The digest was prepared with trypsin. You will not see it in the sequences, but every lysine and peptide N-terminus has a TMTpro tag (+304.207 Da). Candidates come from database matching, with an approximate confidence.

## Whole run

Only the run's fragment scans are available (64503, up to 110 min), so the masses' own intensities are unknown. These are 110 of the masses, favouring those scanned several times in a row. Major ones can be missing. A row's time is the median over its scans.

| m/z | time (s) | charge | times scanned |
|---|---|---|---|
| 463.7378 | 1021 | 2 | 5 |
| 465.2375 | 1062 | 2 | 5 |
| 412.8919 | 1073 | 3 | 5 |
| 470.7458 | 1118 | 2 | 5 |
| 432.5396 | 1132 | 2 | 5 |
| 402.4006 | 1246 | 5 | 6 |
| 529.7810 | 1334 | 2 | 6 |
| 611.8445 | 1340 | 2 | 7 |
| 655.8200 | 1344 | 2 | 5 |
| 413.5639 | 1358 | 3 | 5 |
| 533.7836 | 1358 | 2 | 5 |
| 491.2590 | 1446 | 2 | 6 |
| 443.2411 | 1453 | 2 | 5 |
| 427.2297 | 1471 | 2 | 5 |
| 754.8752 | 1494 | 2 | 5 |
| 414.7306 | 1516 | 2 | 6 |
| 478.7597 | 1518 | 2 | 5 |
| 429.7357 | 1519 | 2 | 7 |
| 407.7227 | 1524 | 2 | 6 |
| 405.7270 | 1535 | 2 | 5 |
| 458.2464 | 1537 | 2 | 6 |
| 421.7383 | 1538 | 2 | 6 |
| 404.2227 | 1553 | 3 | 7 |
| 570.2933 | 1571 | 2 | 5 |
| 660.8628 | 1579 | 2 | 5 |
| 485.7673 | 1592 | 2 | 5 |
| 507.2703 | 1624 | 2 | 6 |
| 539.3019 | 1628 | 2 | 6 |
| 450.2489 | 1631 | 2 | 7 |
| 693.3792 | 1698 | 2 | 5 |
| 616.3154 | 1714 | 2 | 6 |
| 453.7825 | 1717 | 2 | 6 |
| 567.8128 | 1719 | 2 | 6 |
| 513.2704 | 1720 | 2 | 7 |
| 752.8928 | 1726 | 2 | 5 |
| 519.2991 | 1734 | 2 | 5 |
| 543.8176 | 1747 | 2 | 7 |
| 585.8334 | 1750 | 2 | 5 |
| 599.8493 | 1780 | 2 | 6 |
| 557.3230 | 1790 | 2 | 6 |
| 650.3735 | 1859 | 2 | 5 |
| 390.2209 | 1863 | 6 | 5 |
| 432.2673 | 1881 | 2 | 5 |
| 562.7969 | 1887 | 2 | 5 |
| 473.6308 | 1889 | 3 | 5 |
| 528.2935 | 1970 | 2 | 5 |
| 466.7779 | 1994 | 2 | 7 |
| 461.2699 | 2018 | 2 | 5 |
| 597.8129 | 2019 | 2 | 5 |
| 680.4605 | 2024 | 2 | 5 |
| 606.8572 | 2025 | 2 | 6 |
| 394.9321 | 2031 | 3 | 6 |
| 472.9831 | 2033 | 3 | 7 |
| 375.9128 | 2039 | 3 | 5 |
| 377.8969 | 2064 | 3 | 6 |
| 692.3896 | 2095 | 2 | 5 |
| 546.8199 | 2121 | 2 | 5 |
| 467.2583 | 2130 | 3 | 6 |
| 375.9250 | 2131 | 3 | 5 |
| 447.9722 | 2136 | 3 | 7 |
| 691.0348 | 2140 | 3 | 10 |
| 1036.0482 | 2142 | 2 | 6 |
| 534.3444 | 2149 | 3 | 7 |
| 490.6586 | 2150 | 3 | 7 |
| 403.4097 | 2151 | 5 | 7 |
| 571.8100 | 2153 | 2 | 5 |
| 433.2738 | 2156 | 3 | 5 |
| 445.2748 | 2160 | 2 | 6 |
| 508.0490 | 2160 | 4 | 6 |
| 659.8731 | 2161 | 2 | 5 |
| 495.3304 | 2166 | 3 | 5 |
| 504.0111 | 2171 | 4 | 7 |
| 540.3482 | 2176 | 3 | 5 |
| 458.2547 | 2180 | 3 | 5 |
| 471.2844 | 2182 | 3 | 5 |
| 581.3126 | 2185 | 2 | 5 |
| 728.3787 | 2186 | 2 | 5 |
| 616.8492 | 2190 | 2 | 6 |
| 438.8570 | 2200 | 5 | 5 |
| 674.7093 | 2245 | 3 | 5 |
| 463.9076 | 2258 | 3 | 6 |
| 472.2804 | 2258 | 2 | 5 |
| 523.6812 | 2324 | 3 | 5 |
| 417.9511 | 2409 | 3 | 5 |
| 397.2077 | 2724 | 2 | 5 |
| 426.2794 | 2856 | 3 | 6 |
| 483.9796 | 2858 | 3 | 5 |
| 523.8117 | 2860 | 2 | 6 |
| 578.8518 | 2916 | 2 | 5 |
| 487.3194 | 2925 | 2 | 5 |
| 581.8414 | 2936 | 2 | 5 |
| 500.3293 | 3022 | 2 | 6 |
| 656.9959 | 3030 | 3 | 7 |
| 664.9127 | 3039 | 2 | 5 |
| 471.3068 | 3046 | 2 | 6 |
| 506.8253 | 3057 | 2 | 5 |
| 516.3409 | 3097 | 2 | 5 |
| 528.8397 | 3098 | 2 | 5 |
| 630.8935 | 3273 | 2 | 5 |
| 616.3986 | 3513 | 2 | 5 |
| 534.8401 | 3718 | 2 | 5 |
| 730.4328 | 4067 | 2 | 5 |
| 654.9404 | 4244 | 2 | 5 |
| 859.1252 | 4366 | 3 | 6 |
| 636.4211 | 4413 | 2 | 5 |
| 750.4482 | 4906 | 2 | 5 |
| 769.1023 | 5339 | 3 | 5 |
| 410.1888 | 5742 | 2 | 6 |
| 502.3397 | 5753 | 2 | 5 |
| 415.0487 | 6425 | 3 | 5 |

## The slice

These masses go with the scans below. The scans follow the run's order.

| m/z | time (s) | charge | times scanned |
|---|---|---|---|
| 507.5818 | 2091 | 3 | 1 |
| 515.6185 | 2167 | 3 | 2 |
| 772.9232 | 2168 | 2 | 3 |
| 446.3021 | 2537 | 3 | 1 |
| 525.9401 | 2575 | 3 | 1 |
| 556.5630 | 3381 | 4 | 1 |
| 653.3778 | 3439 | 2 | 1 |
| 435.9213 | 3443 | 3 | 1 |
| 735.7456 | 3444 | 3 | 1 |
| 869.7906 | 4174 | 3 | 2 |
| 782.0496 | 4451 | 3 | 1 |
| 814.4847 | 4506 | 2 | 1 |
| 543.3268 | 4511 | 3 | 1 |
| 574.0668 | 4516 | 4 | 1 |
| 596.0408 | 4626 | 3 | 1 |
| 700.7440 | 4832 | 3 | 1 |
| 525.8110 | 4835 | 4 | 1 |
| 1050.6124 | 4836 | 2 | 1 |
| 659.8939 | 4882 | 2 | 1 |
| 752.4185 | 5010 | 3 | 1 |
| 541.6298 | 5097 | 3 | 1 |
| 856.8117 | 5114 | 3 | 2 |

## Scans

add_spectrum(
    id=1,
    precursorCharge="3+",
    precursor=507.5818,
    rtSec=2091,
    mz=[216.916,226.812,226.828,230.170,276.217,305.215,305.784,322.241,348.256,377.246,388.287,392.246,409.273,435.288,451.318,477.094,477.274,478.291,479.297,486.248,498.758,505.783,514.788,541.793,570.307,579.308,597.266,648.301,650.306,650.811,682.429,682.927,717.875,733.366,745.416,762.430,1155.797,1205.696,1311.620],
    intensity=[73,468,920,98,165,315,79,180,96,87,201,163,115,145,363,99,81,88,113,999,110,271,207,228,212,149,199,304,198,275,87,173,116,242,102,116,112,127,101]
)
Explained peaks: -
What it could be: unassigned

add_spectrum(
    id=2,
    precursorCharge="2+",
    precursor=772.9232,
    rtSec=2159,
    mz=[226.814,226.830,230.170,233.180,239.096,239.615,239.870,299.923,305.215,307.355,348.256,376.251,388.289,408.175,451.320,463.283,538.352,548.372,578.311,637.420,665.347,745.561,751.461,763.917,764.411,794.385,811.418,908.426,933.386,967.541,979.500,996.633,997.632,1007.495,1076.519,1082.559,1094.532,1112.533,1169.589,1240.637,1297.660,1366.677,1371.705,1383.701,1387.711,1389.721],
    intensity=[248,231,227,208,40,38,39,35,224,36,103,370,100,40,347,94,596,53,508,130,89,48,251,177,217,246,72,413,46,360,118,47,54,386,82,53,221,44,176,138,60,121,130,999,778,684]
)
Explained peaks:
tag ion 305.215
a1 348.256
b1 376.251
y1 451.320
b2 463.283
y2 538.352
b3 578.311
y3 637.420
b4 665.347
y4 751.461
precursor-H2O 2+ 763.917
precursor-NH3 2+ 764.411
b5 794.385
b6 908.426
y6 967.541
a7 979.500
b7 1007.495
b8-H2O 1076.519
y7 1082.559
b8 1094.532
y8 1169.589
What it could be:
1. ASDSENVSK (prob. 99%)

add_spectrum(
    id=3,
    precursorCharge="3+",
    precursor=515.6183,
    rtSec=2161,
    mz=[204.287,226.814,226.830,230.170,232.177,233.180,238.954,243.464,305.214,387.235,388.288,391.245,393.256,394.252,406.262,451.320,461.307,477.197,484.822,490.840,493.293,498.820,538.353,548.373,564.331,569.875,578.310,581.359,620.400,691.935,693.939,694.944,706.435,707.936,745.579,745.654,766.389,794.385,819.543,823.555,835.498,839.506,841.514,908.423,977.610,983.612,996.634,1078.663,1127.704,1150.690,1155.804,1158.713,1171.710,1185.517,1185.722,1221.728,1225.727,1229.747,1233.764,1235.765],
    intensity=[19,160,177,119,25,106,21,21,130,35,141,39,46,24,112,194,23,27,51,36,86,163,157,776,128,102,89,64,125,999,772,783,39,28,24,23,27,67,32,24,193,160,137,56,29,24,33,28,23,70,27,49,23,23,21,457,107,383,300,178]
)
Same neutral mass as scan 2, in a different charge state and at about the same time. The peaks in common include that scan's b3, b5, b6, y1 and y2.
Explained peaks:
tag ion 305.214
y1 451.320
y2 538.353
b3 578.310
y3-NH3 620.400
a5 766.389
b5 794.385
b6 908.423
What it could be:
1. ASDSENVSK (prob. 90%)

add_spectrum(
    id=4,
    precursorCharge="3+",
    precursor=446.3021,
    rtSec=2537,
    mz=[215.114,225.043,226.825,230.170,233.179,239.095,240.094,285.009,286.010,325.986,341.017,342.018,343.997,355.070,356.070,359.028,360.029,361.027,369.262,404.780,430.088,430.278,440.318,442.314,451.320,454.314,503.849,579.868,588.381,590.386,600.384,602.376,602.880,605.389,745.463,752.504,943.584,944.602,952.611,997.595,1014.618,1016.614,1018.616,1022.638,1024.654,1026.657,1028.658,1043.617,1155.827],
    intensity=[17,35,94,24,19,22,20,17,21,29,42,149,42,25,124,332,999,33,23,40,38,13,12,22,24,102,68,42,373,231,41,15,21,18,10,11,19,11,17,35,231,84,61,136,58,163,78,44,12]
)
Explained peaks:
y2-NH3 215.114
b1 2+ 369.262
b2 2+ 404.780
y4 430.278
b3 2+ 454.314
b4 2+ 503.849
y6 600.384
What it could be:
1. KAVVVGR (prob. 50%)
2. none of these (prob. 50%)

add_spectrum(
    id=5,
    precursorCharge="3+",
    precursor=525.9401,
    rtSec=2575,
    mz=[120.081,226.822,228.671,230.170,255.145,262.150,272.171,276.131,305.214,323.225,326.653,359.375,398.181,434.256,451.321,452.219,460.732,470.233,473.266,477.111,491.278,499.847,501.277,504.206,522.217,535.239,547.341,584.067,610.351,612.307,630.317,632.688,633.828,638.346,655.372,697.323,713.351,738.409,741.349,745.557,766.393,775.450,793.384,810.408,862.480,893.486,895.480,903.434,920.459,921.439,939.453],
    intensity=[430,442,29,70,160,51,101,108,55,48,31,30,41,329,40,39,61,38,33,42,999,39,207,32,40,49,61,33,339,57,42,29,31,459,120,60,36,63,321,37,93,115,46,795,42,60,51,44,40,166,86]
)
Explained peaks:
imm F 120.081
y2-NH3 255.145
y2 272.171
tag ion 305.214
b1 434.256
y8-H2O 2+ 460.732
b2-H2O 473.266
b2 491.278
y4 501.277
a3 610.351
y5-H2O 612.307
y5 630.317
b3 638.346
y6 713.351
y7-NH3 793.384
y7 810.408
y8-H2O 920.459
y8-NH3 921.439
What it could be:
1. EGFQPT[Dehydrated]ETQPR (prob. 85%)
2. none of these (prob. 15%)

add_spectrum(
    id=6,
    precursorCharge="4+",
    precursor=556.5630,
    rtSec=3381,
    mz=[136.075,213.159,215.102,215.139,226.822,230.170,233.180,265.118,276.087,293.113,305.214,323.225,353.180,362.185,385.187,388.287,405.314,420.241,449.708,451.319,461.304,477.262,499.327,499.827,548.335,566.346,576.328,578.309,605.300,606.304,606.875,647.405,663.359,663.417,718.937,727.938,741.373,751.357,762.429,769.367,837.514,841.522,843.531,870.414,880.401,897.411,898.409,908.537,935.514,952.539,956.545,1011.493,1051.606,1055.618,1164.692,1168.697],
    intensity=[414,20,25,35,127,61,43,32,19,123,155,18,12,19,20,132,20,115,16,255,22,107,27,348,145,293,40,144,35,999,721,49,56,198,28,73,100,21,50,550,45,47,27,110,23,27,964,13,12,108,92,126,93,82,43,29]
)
Explained peaks:
imm Y 136.075
internal IV 213.159
internal VD 215.102
internal EY-CO 265.118
internal EY 293.113
tag ion 305.214
b1 420.241
y1 451.319
b2 477.262
y3 2+ 499.827
y2-H2O 548.335
y2 566.346
a3 578.309
b3 606.304
y5 2+ 606.875
internal VDK 647.405
internal DKD 663.359
y6 2+ 663.417
y7-H2O 2+ 718.937
y7 2+ 727.938
a4 741.373
b4-H2O 751.357
internal VDKD 762.429
b4 769.367
a5 870.414
b5-H2O 880.401
b5 898.409
b6 1011.493
What it could be:
1. DGEYEIVDKDK (prob. 99%)

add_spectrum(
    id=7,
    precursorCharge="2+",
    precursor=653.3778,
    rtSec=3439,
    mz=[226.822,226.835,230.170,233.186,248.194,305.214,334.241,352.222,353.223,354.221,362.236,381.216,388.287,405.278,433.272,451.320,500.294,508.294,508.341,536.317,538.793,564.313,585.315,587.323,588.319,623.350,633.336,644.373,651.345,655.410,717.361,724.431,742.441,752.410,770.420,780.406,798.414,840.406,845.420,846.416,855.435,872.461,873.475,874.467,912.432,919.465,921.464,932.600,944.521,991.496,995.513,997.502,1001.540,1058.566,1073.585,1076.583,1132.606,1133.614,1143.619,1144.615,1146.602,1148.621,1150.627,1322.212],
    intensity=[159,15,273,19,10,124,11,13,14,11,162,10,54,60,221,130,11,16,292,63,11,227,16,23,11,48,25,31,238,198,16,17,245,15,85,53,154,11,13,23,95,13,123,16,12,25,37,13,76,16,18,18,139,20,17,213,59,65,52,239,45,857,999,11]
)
Explained peaks:
tag ion 305.214
a1 334.241
b1 362.236
a2 405.278
b2 433.272
y1 451.320
y2 508.341
a3 536.317
b3 564.313
a4 623.350
b4-H2O 633.336
precursor-H2O 2+ 644.373
b4 651.345
y3 655.410
y4-H2O 724.431
y4 742.441
a5 770.420
b5-H2O 780.406
b5 798.414
b6 855.435
y5 873.475
y6 944.521
What it could be:
1. GAMSFGK (prob. 99%)

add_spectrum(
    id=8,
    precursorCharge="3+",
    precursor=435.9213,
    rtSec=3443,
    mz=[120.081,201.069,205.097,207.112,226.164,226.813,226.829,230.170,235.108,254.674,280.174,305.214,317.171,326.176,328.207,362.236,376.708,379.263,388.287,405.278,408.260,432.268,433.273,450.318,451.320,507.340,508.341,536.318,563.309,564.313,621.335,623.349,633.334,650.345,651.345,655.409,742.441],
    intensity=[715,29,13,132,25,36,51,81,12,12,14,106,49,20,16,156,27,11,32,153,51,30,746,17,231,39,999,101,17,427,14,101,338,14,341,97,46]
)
The same neutral mass as scan 7, in a different charge state and at about the same time. Recurring here: scan 7's b1, b2, b3, b4, y1, y2, y3 and y4.
Explained peaks:
imm F 120.081
internal FG 205.097
internal SF-CO 207.112
y1 2+ 226.164
internal SF 235.108
y2 2+ 254.674
tag ion 305.214
y3 2+ 328.207
b1 362.236
a2 405.278
b2 433.273
y1 451.320
y2 508.341
a3 536.318
b3 564.313
a4 623.349
b4-H2O 633.334
b4 651.345
y3 655.409
y4 742.441
What it could be:
1. GAMSFGK (prob. 99%)

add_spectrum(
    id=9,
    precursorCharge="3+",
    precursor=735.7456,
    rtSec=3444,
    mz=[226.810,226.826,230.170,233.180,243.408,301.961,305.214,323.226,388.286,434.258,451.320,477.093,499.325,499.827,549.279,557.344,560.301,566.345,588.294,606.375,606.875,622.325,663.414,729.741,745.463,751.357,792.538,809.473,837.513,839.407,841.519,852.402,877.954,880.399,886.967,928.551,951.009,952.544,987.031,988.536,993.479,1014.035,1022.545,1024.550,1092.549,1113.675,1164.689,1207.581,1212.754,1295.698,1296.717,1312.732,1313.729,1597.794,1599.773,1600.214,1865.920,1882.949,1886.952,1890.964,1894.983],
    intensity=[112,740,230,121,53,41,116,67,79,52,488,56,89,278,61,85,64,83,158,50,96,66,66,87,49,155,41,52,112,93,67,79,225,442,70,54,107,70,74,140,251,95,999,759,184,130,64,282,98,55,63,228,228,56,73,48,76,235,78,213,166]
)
Relative to scan 6, this peptide measures about 18.01 Da lighter. Recurring here: scan 6's y1, y2, y3 2+, y5 2+ and y6 2+. Shifted by that mass: scan 6's b3 to 588.294, b4 to 751.357, b5 to 880.399, b6 to 993.479.
Explained peaks:
tag ion 305.214
y1 451.320
y3 2+ 499.827
y4 2+ 557.344
a3 560.301
y2 566.345
b3 588.294
y5 2+ 606.875
y6 2+ 663.414
precursor-H2O 3+ 729.741
b4 751.357
y8 2+ 809.473
a5 852.402
b10 2+ 877.954
b5 880.399
b6 993.479
b7 1092.549
y4 1113.675
b8 1207.581
y5 1212.754
What it could be:
1. D[Dehydrated]GEYEIVDKDK (prob. 65%)
2. DGE[Dehydrated]YEIVDKDK (prob. 25%)

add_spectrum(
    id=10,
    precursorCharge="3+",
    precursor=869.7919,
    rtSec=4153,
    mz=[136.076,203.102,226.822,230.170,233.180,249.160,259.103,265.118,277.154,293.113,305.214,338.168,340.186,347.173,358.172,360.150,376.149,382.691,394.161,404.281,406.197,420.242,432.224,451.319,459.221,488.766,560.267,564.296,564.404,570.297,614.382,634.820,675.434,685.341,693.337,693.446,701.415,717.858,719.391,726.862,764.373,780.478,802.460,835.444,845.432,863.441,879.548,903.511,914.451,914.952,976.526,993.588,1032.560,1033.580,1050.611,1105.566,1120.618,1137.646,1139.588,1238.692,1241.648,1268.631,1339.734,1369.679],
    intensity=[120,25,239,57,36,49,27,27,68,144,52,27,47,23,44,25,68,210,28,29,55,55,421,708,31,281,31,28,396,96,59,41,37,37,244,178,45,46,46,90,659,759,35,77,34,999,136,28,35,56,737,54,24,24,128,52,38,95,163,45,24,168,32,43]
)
Explained peaks:
imm Y 136.076
internal TT 203.102
internal LY-CO 249.160
internal SGN 259.103
internal YE-CO 265.118
internal LY 277.154
internal YE 293.113
tag ion 305.214
internal SGNV 358.172
internal TSGN 360.150
internal YET-H2O 376.149
internal YET 394.161
internal LYE 406.197
b1 420.242
y1 451.319
b3 564.296
y2 564.404
y3-H2O 675.434
b4 693.337
y3 693.446
b5 764.373
y4 780.478
a6 835.444
b6-H2O 845.432
b6 863.441
y5 879.548
b7 976.526
y6 993.588
y7-NH3 1033.580
y7 1050.611
y8-NH3 1120.618
y8 1137.646
b8 1139.588
y9 1238.692
b9 1268.631
y10 1339.734
b10 1369.679
What it could be:
1. DGSEAVLYETTSGNVSEIK (prob. 99%)

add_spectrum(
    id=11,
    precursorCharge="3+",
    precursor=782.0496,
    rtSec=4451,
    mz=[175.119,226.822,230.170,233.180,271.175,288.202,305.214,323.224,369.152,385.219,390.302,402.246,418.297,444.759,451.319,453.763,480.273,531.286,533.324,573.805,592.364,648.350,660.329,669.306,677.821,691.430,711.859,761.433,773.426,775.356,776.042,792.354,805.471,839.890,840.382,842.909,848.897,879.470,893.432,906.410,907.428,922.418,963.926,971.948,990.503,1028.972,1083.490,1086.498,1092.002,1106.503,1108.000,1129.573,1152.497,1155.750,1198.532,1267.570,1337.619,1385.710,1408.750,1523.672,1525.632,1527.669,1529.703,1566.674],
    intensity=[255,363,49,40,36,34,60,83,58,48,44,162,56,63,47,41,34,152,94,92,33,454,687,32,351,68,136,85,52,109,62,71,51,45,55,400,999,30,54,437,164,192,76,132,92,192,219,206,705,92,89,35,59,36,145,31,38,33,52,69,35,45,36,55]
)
Explained peaks:
y1 175.119
y2-NH3 271.175
y2 288.202
tag ion 305.214
y3-NH3 385.219
a1 390.302
y3 402.246
b1 418.297
y4 531.286
b2 533.324
b8 2+ 573.805
b3 648.350
y5 660.329
y10-NH3 2+ 669.306
y10 2+ 677.821
b10 2+ 711.859
b4 761.433
y6 775.356
precursor-H2O 3+ 776.042
y13 2+ 792.354
y14-H2O 2+ 839.890
y14-NH3 2+ 840.382
b12 2+ 842.909
y14 2+ 848.897
y15 2+ 906.410
b13 2+ 907.428
y7 922.418
y16 2+ 963.926
b14 2+ 971.948
b7 990.503
b15 2+ 1028.972
b8-NH3 1129.573
y9 1198.532
y10-NH3 1337.619
y13-NH3 1566.674
What it could be:
1. LDDLGGDRFEFDEENLR (prob. 99%)

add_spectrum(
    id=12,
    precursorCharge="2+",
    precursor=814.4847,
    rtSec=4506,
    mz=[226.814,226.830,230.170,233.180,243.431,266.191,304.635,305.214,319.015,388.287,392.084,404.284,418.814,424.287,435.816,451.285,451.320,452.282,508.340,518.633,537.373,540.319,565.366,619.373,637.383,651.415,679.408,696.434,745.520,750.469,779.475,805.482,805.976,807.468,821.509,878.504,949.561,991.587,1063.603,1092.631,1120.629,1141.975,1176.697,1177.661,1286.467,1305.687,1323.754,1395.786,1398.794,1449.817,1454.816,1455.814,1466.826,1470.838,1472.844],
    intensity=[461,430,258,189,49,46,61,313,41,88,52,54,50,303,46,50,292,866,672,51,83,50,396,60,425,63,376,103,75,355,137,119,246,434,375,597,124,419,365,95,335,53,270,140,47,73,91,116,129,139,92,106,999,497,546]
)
Explained peaks:
tag ion 305.214
a1 424.287
y1 451.320
b1 452.282
y2 508.340
a2 537.373
b2 565.366
y3-H2O 619.373
y3 637.383
a3 651.415
b3 679.408
y4 750.469
a4 779.475
precursor-H2O 2+ 805.482
precursor-NH3 2+ 805.976
b4 807.468
y5 821.509
b5 878.504
y6 949.561
b6 991.587
y7 1063.603
a7 1092.631
b7 1120.629
y8 1176.697
b8 1177.661
What it could be:
1. FLNQALEGK (prob. 99%)

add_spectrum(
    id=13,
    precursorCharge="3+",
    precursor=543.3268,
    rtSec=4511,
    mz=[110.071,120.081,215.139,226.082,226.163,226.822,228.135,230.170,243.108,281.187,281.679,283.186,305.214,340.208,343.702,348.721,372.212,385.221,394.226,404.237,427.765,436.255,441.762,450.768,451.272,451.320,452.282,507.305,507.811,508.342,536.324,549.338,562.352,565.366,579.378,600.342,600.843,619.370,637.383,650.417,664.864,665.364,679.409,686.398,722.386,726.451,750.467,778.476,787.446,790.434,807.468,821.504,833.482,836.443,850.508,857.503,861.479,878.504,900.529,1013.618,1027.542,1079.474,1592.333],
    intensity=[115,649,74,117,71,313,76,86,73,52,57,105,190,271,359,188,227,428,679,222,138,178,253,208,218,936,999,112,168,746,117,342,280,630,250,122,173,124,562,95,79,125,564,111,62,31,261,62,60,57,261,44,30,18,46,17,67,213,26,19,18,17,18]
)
Same neutral mass as scan 12, at another charge and at about the same time. Recurring here: that scan's b3, b4, b5, y1, y2, y3, y4 and y5.
Explained peaks:
imm F 120.081
y1 2+ 226.163
internal LN 228.135
internal NQ 243.108
tag ion 305.214
y1 451.320
b1 452.282
y2 508.342
b2 565.366
y3-H2O 619.370
y3 637.383
b3 679.409
y4 750.467
b4-NH3 790.434
b4 807.468
y5 821.504
a5 850.508
b5-NH3 861.479
b5 878.504
What it could be:
1. FLNQALEGK (prob. 99%)
Probable co-eluting peptide: MIHTLLGEENFQK, charge 4, m/z 542.81; its peaks: b2 549.338, y2 579.378, b3 686.398, y3 726.451, b4 787.446, b5 900.529, b6 1013.618

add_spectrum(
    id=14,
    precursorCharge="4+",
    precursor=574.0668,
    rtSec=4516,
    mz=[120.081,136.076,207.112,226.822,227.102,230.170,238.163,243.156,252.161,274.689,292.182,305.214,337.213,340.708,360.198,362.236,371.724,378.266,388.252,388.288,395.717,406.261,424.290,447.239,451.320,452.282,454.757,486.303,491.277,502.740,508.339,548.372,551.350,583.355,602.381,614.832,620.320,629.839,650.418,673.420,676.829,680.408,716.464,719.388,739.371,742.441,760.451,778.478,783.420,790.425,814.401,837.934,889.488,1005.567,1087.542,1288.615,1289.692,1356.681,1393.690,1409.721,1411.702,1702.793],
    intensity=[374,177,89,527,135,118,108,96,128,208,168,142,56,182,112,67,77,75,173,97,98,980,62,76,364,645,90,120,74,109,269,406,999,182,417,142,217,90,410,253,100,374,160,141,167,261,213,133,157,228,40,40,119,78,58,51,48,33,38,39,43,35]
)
Explained peaks: -
What it could be: not identified

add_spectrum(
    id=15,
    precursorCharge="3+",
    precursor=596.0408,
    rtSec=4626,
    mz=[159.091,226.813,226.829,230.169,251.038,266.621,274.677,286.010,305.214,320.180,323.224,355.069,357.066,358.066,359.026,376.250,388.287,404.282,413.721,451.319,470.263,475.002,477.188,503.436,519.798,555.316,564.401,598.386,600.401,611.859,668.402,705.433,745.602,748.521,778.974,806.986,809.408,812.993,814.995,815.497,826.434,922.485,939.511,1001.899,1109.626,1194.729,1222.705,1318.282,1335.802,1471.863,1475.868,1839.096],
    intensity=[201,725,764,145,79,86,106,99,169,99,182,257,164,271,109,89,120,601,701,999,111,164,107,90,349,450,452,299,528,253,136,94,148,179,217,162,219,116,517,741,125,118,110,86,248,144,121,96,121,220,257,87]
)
Explained peaks:
b2 2+ 274.677
tag ion 305.214
b4 2+ 413.721
y1 451.319
b5 2+ 470.263
b6 2+ 519.798
b7 2+ 555.316
y2 564.401
b8 2+ 611.859
b9 2+ 668.402
y4 748.521
b4-NH3 809.408
b4 826.434
b5-NH3 922.485
b5 939.511
b7 1109.626
b8 1222.705
b9 1335.802
What it could be:
1. SRYDLVAILK (prob. 99%)

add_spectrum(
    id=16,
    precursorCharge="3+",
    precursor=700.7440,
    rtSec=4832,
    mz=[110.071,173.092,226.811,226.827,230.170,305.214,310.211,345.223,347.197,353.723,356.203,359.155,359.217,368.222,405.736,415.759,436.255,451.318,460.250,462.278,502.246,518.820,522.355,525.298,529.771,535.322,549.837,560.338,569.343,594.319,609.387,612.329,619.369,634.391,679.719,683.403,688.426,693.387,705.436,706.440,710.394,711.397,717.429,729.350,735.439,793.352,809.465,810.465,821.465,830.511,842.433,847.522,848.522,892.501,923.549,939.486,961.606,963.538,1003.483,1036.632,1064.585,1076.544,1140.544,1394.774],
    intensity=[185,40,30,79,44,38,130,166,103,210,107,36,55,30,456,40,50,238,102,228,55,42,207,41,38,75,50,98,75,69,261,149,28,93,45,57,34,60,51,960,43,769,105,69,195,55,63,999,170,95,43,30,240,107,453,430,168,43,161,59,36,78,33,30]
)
Explained peaks:
internal TA 173.092
tag ion 305.214
y4 2+ 353.723
internal TAAD 359.155
y1 451.318
y2 522.355
b2 525.298
b3-H2O 594.319
y3 609.387
b3 612.329
a4 683.403
y4-H2O 688.426
b4-H2O 693.387
y4 706.440
b4 711.397
b5 810.465
y5 821.465
y6 892.501
b6 923.549
y7 963.538
b7 1036.632
y8 1064.585
b11 1394.774
What it could be:
1. GYSVVLLTAADPSAK (prob. 99%)
Probable co-eluting peptide: MVVTLIHPIAM[Oxidation]DDGLR, charge 3, m/z 701.05; its peaks: y3 345.223, y4 460.250, b2 535.322, b3 634.391, b4 735.439, y7 793.352, b5 848.522, b6 961.606, y9 1003.483, y10 1140.544

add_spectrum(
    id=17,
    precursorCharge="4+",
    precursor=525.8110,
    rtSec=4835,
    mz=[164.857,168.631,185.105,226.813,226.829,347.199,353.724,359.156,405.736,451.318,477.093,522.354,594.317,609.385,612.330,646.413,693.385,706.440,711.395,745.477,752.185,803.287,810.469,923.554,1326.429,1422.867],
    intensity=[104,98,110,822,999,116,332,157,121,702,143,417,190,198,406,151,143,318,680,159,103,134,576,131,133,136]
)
The same neutral mass as scan 16, in a different charge state and at about the same time. Recurring here: scan 16's b4, b5, b6, y1, y2, y3, y4 and y4 2+.
Explained peaks:
y4 2+ 353.724
internal TAAD 359.156
y1 451.318
y2 522.354
b3-H2O 594.317
y3 609.385
b3 612.330
b4-H2O 693.385
y4 706.440
b4 711.395
b5 810.469
b6 923.554
What it could be:
1. GYSVVLLTAADPSAK (prob. 99%)

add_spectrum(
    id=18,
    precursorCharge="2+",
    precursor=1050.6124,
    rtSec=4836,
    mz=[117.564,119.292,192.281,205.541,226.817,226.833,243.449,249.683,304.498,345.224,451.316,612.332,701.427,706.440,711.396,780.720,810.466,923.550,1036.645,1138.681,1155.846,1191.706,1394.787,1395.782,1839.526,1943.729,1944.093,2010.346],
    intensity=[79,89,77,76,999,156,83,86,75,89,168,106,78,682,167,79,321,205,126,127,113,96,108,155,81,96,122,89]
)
Same neutral mass as scan 16, in a different charge state and at about the same time. Shared peaks include that scan's b3, b4, b5, b6, b7, b11, y1 and y4.
Explained peaks:
y1 451.316
b3 612.332
y4 706.440
b4 711.396
b5 810.466
b6 923.550
b7 1036.645
b11 1394.787
b11 isotope 1395.782
What it could be:
1. GYSVVLLTAADPSAK (prob. 99%)

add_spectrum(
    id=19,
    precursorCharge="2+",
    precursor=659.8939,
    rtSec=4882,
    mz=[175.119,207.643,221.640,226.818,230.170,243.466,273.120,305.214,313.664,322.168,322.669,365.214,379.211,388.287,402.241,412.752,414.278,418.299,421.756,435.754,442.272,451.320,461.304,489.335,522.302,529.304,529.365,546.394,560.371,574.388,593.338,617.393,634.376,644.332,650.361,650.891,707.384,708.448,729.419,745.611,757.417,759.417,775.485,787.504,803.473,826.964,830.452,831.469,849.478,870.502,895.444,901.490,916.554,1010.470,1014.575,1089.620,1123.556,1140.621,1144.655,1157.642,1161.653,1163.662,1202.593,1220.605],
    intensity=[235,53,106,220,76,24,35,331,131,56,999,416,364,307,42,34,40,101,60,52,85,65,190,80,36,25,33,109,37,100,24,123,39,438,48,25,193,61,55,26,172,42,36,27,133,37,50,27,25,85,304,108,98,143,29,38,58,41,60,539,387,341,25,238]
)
Explained peaks:
y1 175.119
y2-NH3 273.120
tag ion 305.214
b1 418.299
b2 489.335
b3 560.371
b4 617.393
precursor-H2O 2+ 650.891
y6 759.417
b5 803.473
y7 830.452
y8 901.490
b6 916.554
b8 1144.655
What it could be:
1. LAAGWLIDR (prob. 90%)

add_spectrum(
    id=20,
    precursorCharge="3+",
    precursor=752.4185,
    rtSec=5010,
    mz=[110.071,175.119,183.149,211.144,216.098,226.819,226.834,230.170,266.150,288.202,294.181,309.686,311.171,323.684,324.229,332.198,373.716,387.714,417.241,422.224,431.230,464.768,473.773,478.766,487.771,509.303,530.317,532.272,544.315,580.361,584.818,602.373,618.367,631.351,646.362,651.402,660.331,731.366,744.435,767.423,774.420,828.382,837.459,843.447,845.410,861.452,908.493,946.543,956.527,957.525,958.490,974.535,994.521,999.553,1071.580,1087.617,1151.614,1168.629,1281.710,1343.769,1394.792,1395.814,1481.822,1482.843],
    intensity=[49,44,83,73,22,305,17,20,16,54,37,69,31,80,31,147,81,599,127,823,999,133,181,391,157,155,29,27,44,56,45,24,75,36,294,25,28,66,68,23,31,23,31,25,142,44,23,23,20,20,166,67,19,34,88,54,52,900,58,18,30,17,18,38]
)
Explained peaks:
imm H 110.071
y1 175.119
internal IP-CO 183.149
internal IP 211.144
internal QS 216.098
y2 288.202
b3 2+ 323.684
internal LIP 324.229
b4 2+ 387.714
y3 417.241
b5-H2O 2+ 422.224
b5 2+ 431.230
b6-H2O 2+ 478.766
b6 2+ 487.771
b2 509.303
y4 532.272
b7 2+ 544.315
y10 2+ 584.818
a3 618.367
b3 646.362
y5 660.331
y6 731.366
b4 774.420
y7-NH3 828.382
b5-H2O 843.447
y7 845.410
b5 861.452
a6 946.543
b6-H2O 956.527
b6-H2O isotope 957.525
y8 958.490
b6 974.535
y9 1071.580
b7 1087.617
y10 1168.629
y11 1281.710
y12 1394.792
y13 1481.822
What it could be:
1. FGHQSLIPLLNAQDELR (prob. 50%)
2. FGHQSIIPLLNAQDELR (prob. 50%)

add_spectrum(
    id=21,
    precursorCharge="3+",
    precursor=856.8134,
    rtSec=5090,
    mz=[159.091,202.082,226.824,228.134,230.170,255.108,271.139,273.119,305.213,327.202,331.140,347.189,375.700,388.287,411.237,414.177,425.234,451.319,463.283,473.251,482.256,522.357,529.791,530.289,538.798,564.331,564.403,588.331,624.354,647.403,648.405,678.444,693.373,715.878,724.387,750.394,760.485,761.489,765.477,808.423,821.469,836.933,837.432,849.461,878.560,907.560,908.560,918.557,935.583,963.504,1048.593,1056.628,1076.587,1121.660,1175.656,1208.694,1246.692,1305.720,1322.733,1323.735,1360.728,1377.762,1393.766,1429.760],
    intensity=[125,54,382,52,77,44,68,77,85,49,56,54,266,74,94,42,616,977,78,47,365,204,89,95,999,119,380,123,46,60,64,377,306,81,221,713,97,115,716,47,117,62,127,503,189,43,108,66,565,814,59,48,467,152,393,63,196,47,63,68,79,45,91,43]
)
Explained peaks:
imm W 159.091
internal NS 202.082
internal NL 228.134
internal ANS-H2O 255.108
internal GVN 271.139
internal ANS 273.119
tag ion 305.213
internal VNL 327.202
internal SWG 331.140
y1 451.319
b2 463.283
b3 564.331
y2 564.403
y3 678.444
b4 693.373
b5 750.394
y4 765.477
a6 821.469
b6 849.461
y5 878.560
y6-NH3 918.557
y6 935.583
b7 963.504
a8 1048.593
b8 1076.587
y7 1121.660
b9 1175.656
y8 1208.694
b10 1246.692
y9-NH3 1305.720
y9 1322.733
y9 isotope 1323.735
b11 1360.728
y10 1393.766
b12-H2O 1429.760
What it could be:
1. GTTEGVNLVANSWGLSNLK (prob. 99%)

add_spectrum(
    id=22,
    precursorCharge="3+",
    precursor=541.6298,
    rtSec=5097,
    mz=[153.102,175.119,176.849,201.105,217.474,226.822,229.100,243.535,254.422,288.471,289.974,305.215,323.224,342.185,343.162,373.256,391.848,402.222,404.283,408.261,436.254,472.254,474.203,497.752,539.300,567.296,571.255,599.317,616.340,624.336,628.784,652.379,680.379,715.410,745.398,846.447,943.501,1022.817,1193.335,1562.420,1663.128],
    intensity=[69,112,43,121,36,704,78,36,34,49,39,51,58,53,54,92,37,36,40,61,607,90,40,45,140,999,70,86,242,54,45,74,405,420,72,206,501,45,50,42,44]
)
Explained peaks:
y1 175.119
internal PM-CO 201.105
internal PM 229.100
tag ion 305.215
internal MIP 342.185
internal VNE 343.162
y3 373.256
a1 408.261
b1 436.254
y8 2+ 472.254
internal MVNE 474.203
a2 539.300
b2 567.296
internal PMVNE 571.255
y5-NH3 599.317
y5 616.340
a3 652.379
b3 680.379
y6 715.410
y7 846.447
y8 943.501
What it could be:
1. MMIPMVNEVVR (prob. 99%)

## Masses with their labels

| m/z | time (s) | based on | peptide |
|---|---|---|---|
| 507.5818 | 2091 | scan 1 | not assigned |
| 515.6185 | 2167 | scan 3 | ASDSENVSK |
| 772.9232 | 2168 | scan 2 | ASDSENVSK |
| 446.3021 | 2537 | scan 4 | KAVVVGR (uncertain) |
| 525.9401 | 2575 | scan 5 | EGFQPT[Dehydrated]ETQPR |
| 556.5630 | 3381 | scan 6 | DGEYEIVDKDK |
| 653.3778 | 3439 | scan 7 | GAMSFGK |
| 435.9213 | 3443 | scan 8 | GAMSFGK |
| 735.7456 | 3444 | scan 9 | D[Dehydrated]GEYEIVDKDK (site uncertain) |
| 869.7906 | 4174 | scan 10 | DGSEAVLYETTSGNVSEIK |
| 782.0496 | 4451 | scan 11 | LDDLGGDRFEFDEENLR |
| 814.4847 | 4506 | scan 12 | FLNQALEGK |
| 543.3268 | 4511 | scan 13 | FLNQALEGK |
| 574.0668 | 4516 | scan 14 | not assigned |
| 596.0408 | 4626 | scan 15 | SRYDLVAILK |
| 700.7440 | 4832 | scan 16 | GYSVVLLTAADPSAK |
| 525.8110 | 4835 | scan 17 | GYSVVLLTAADPSAK |
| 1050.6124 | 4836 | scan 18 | GYSVVLLTAADPSAK |
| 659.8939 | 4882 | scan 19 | LAAGWLIDR |
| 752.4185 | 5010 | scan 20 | FGHQSLIPLLNAQDELR (I or L uncertain) |
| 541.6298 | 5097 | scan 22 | MMIPMVNEVVR |
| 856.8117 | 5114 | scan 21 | GTTEGVNLVANSWGLSNLK |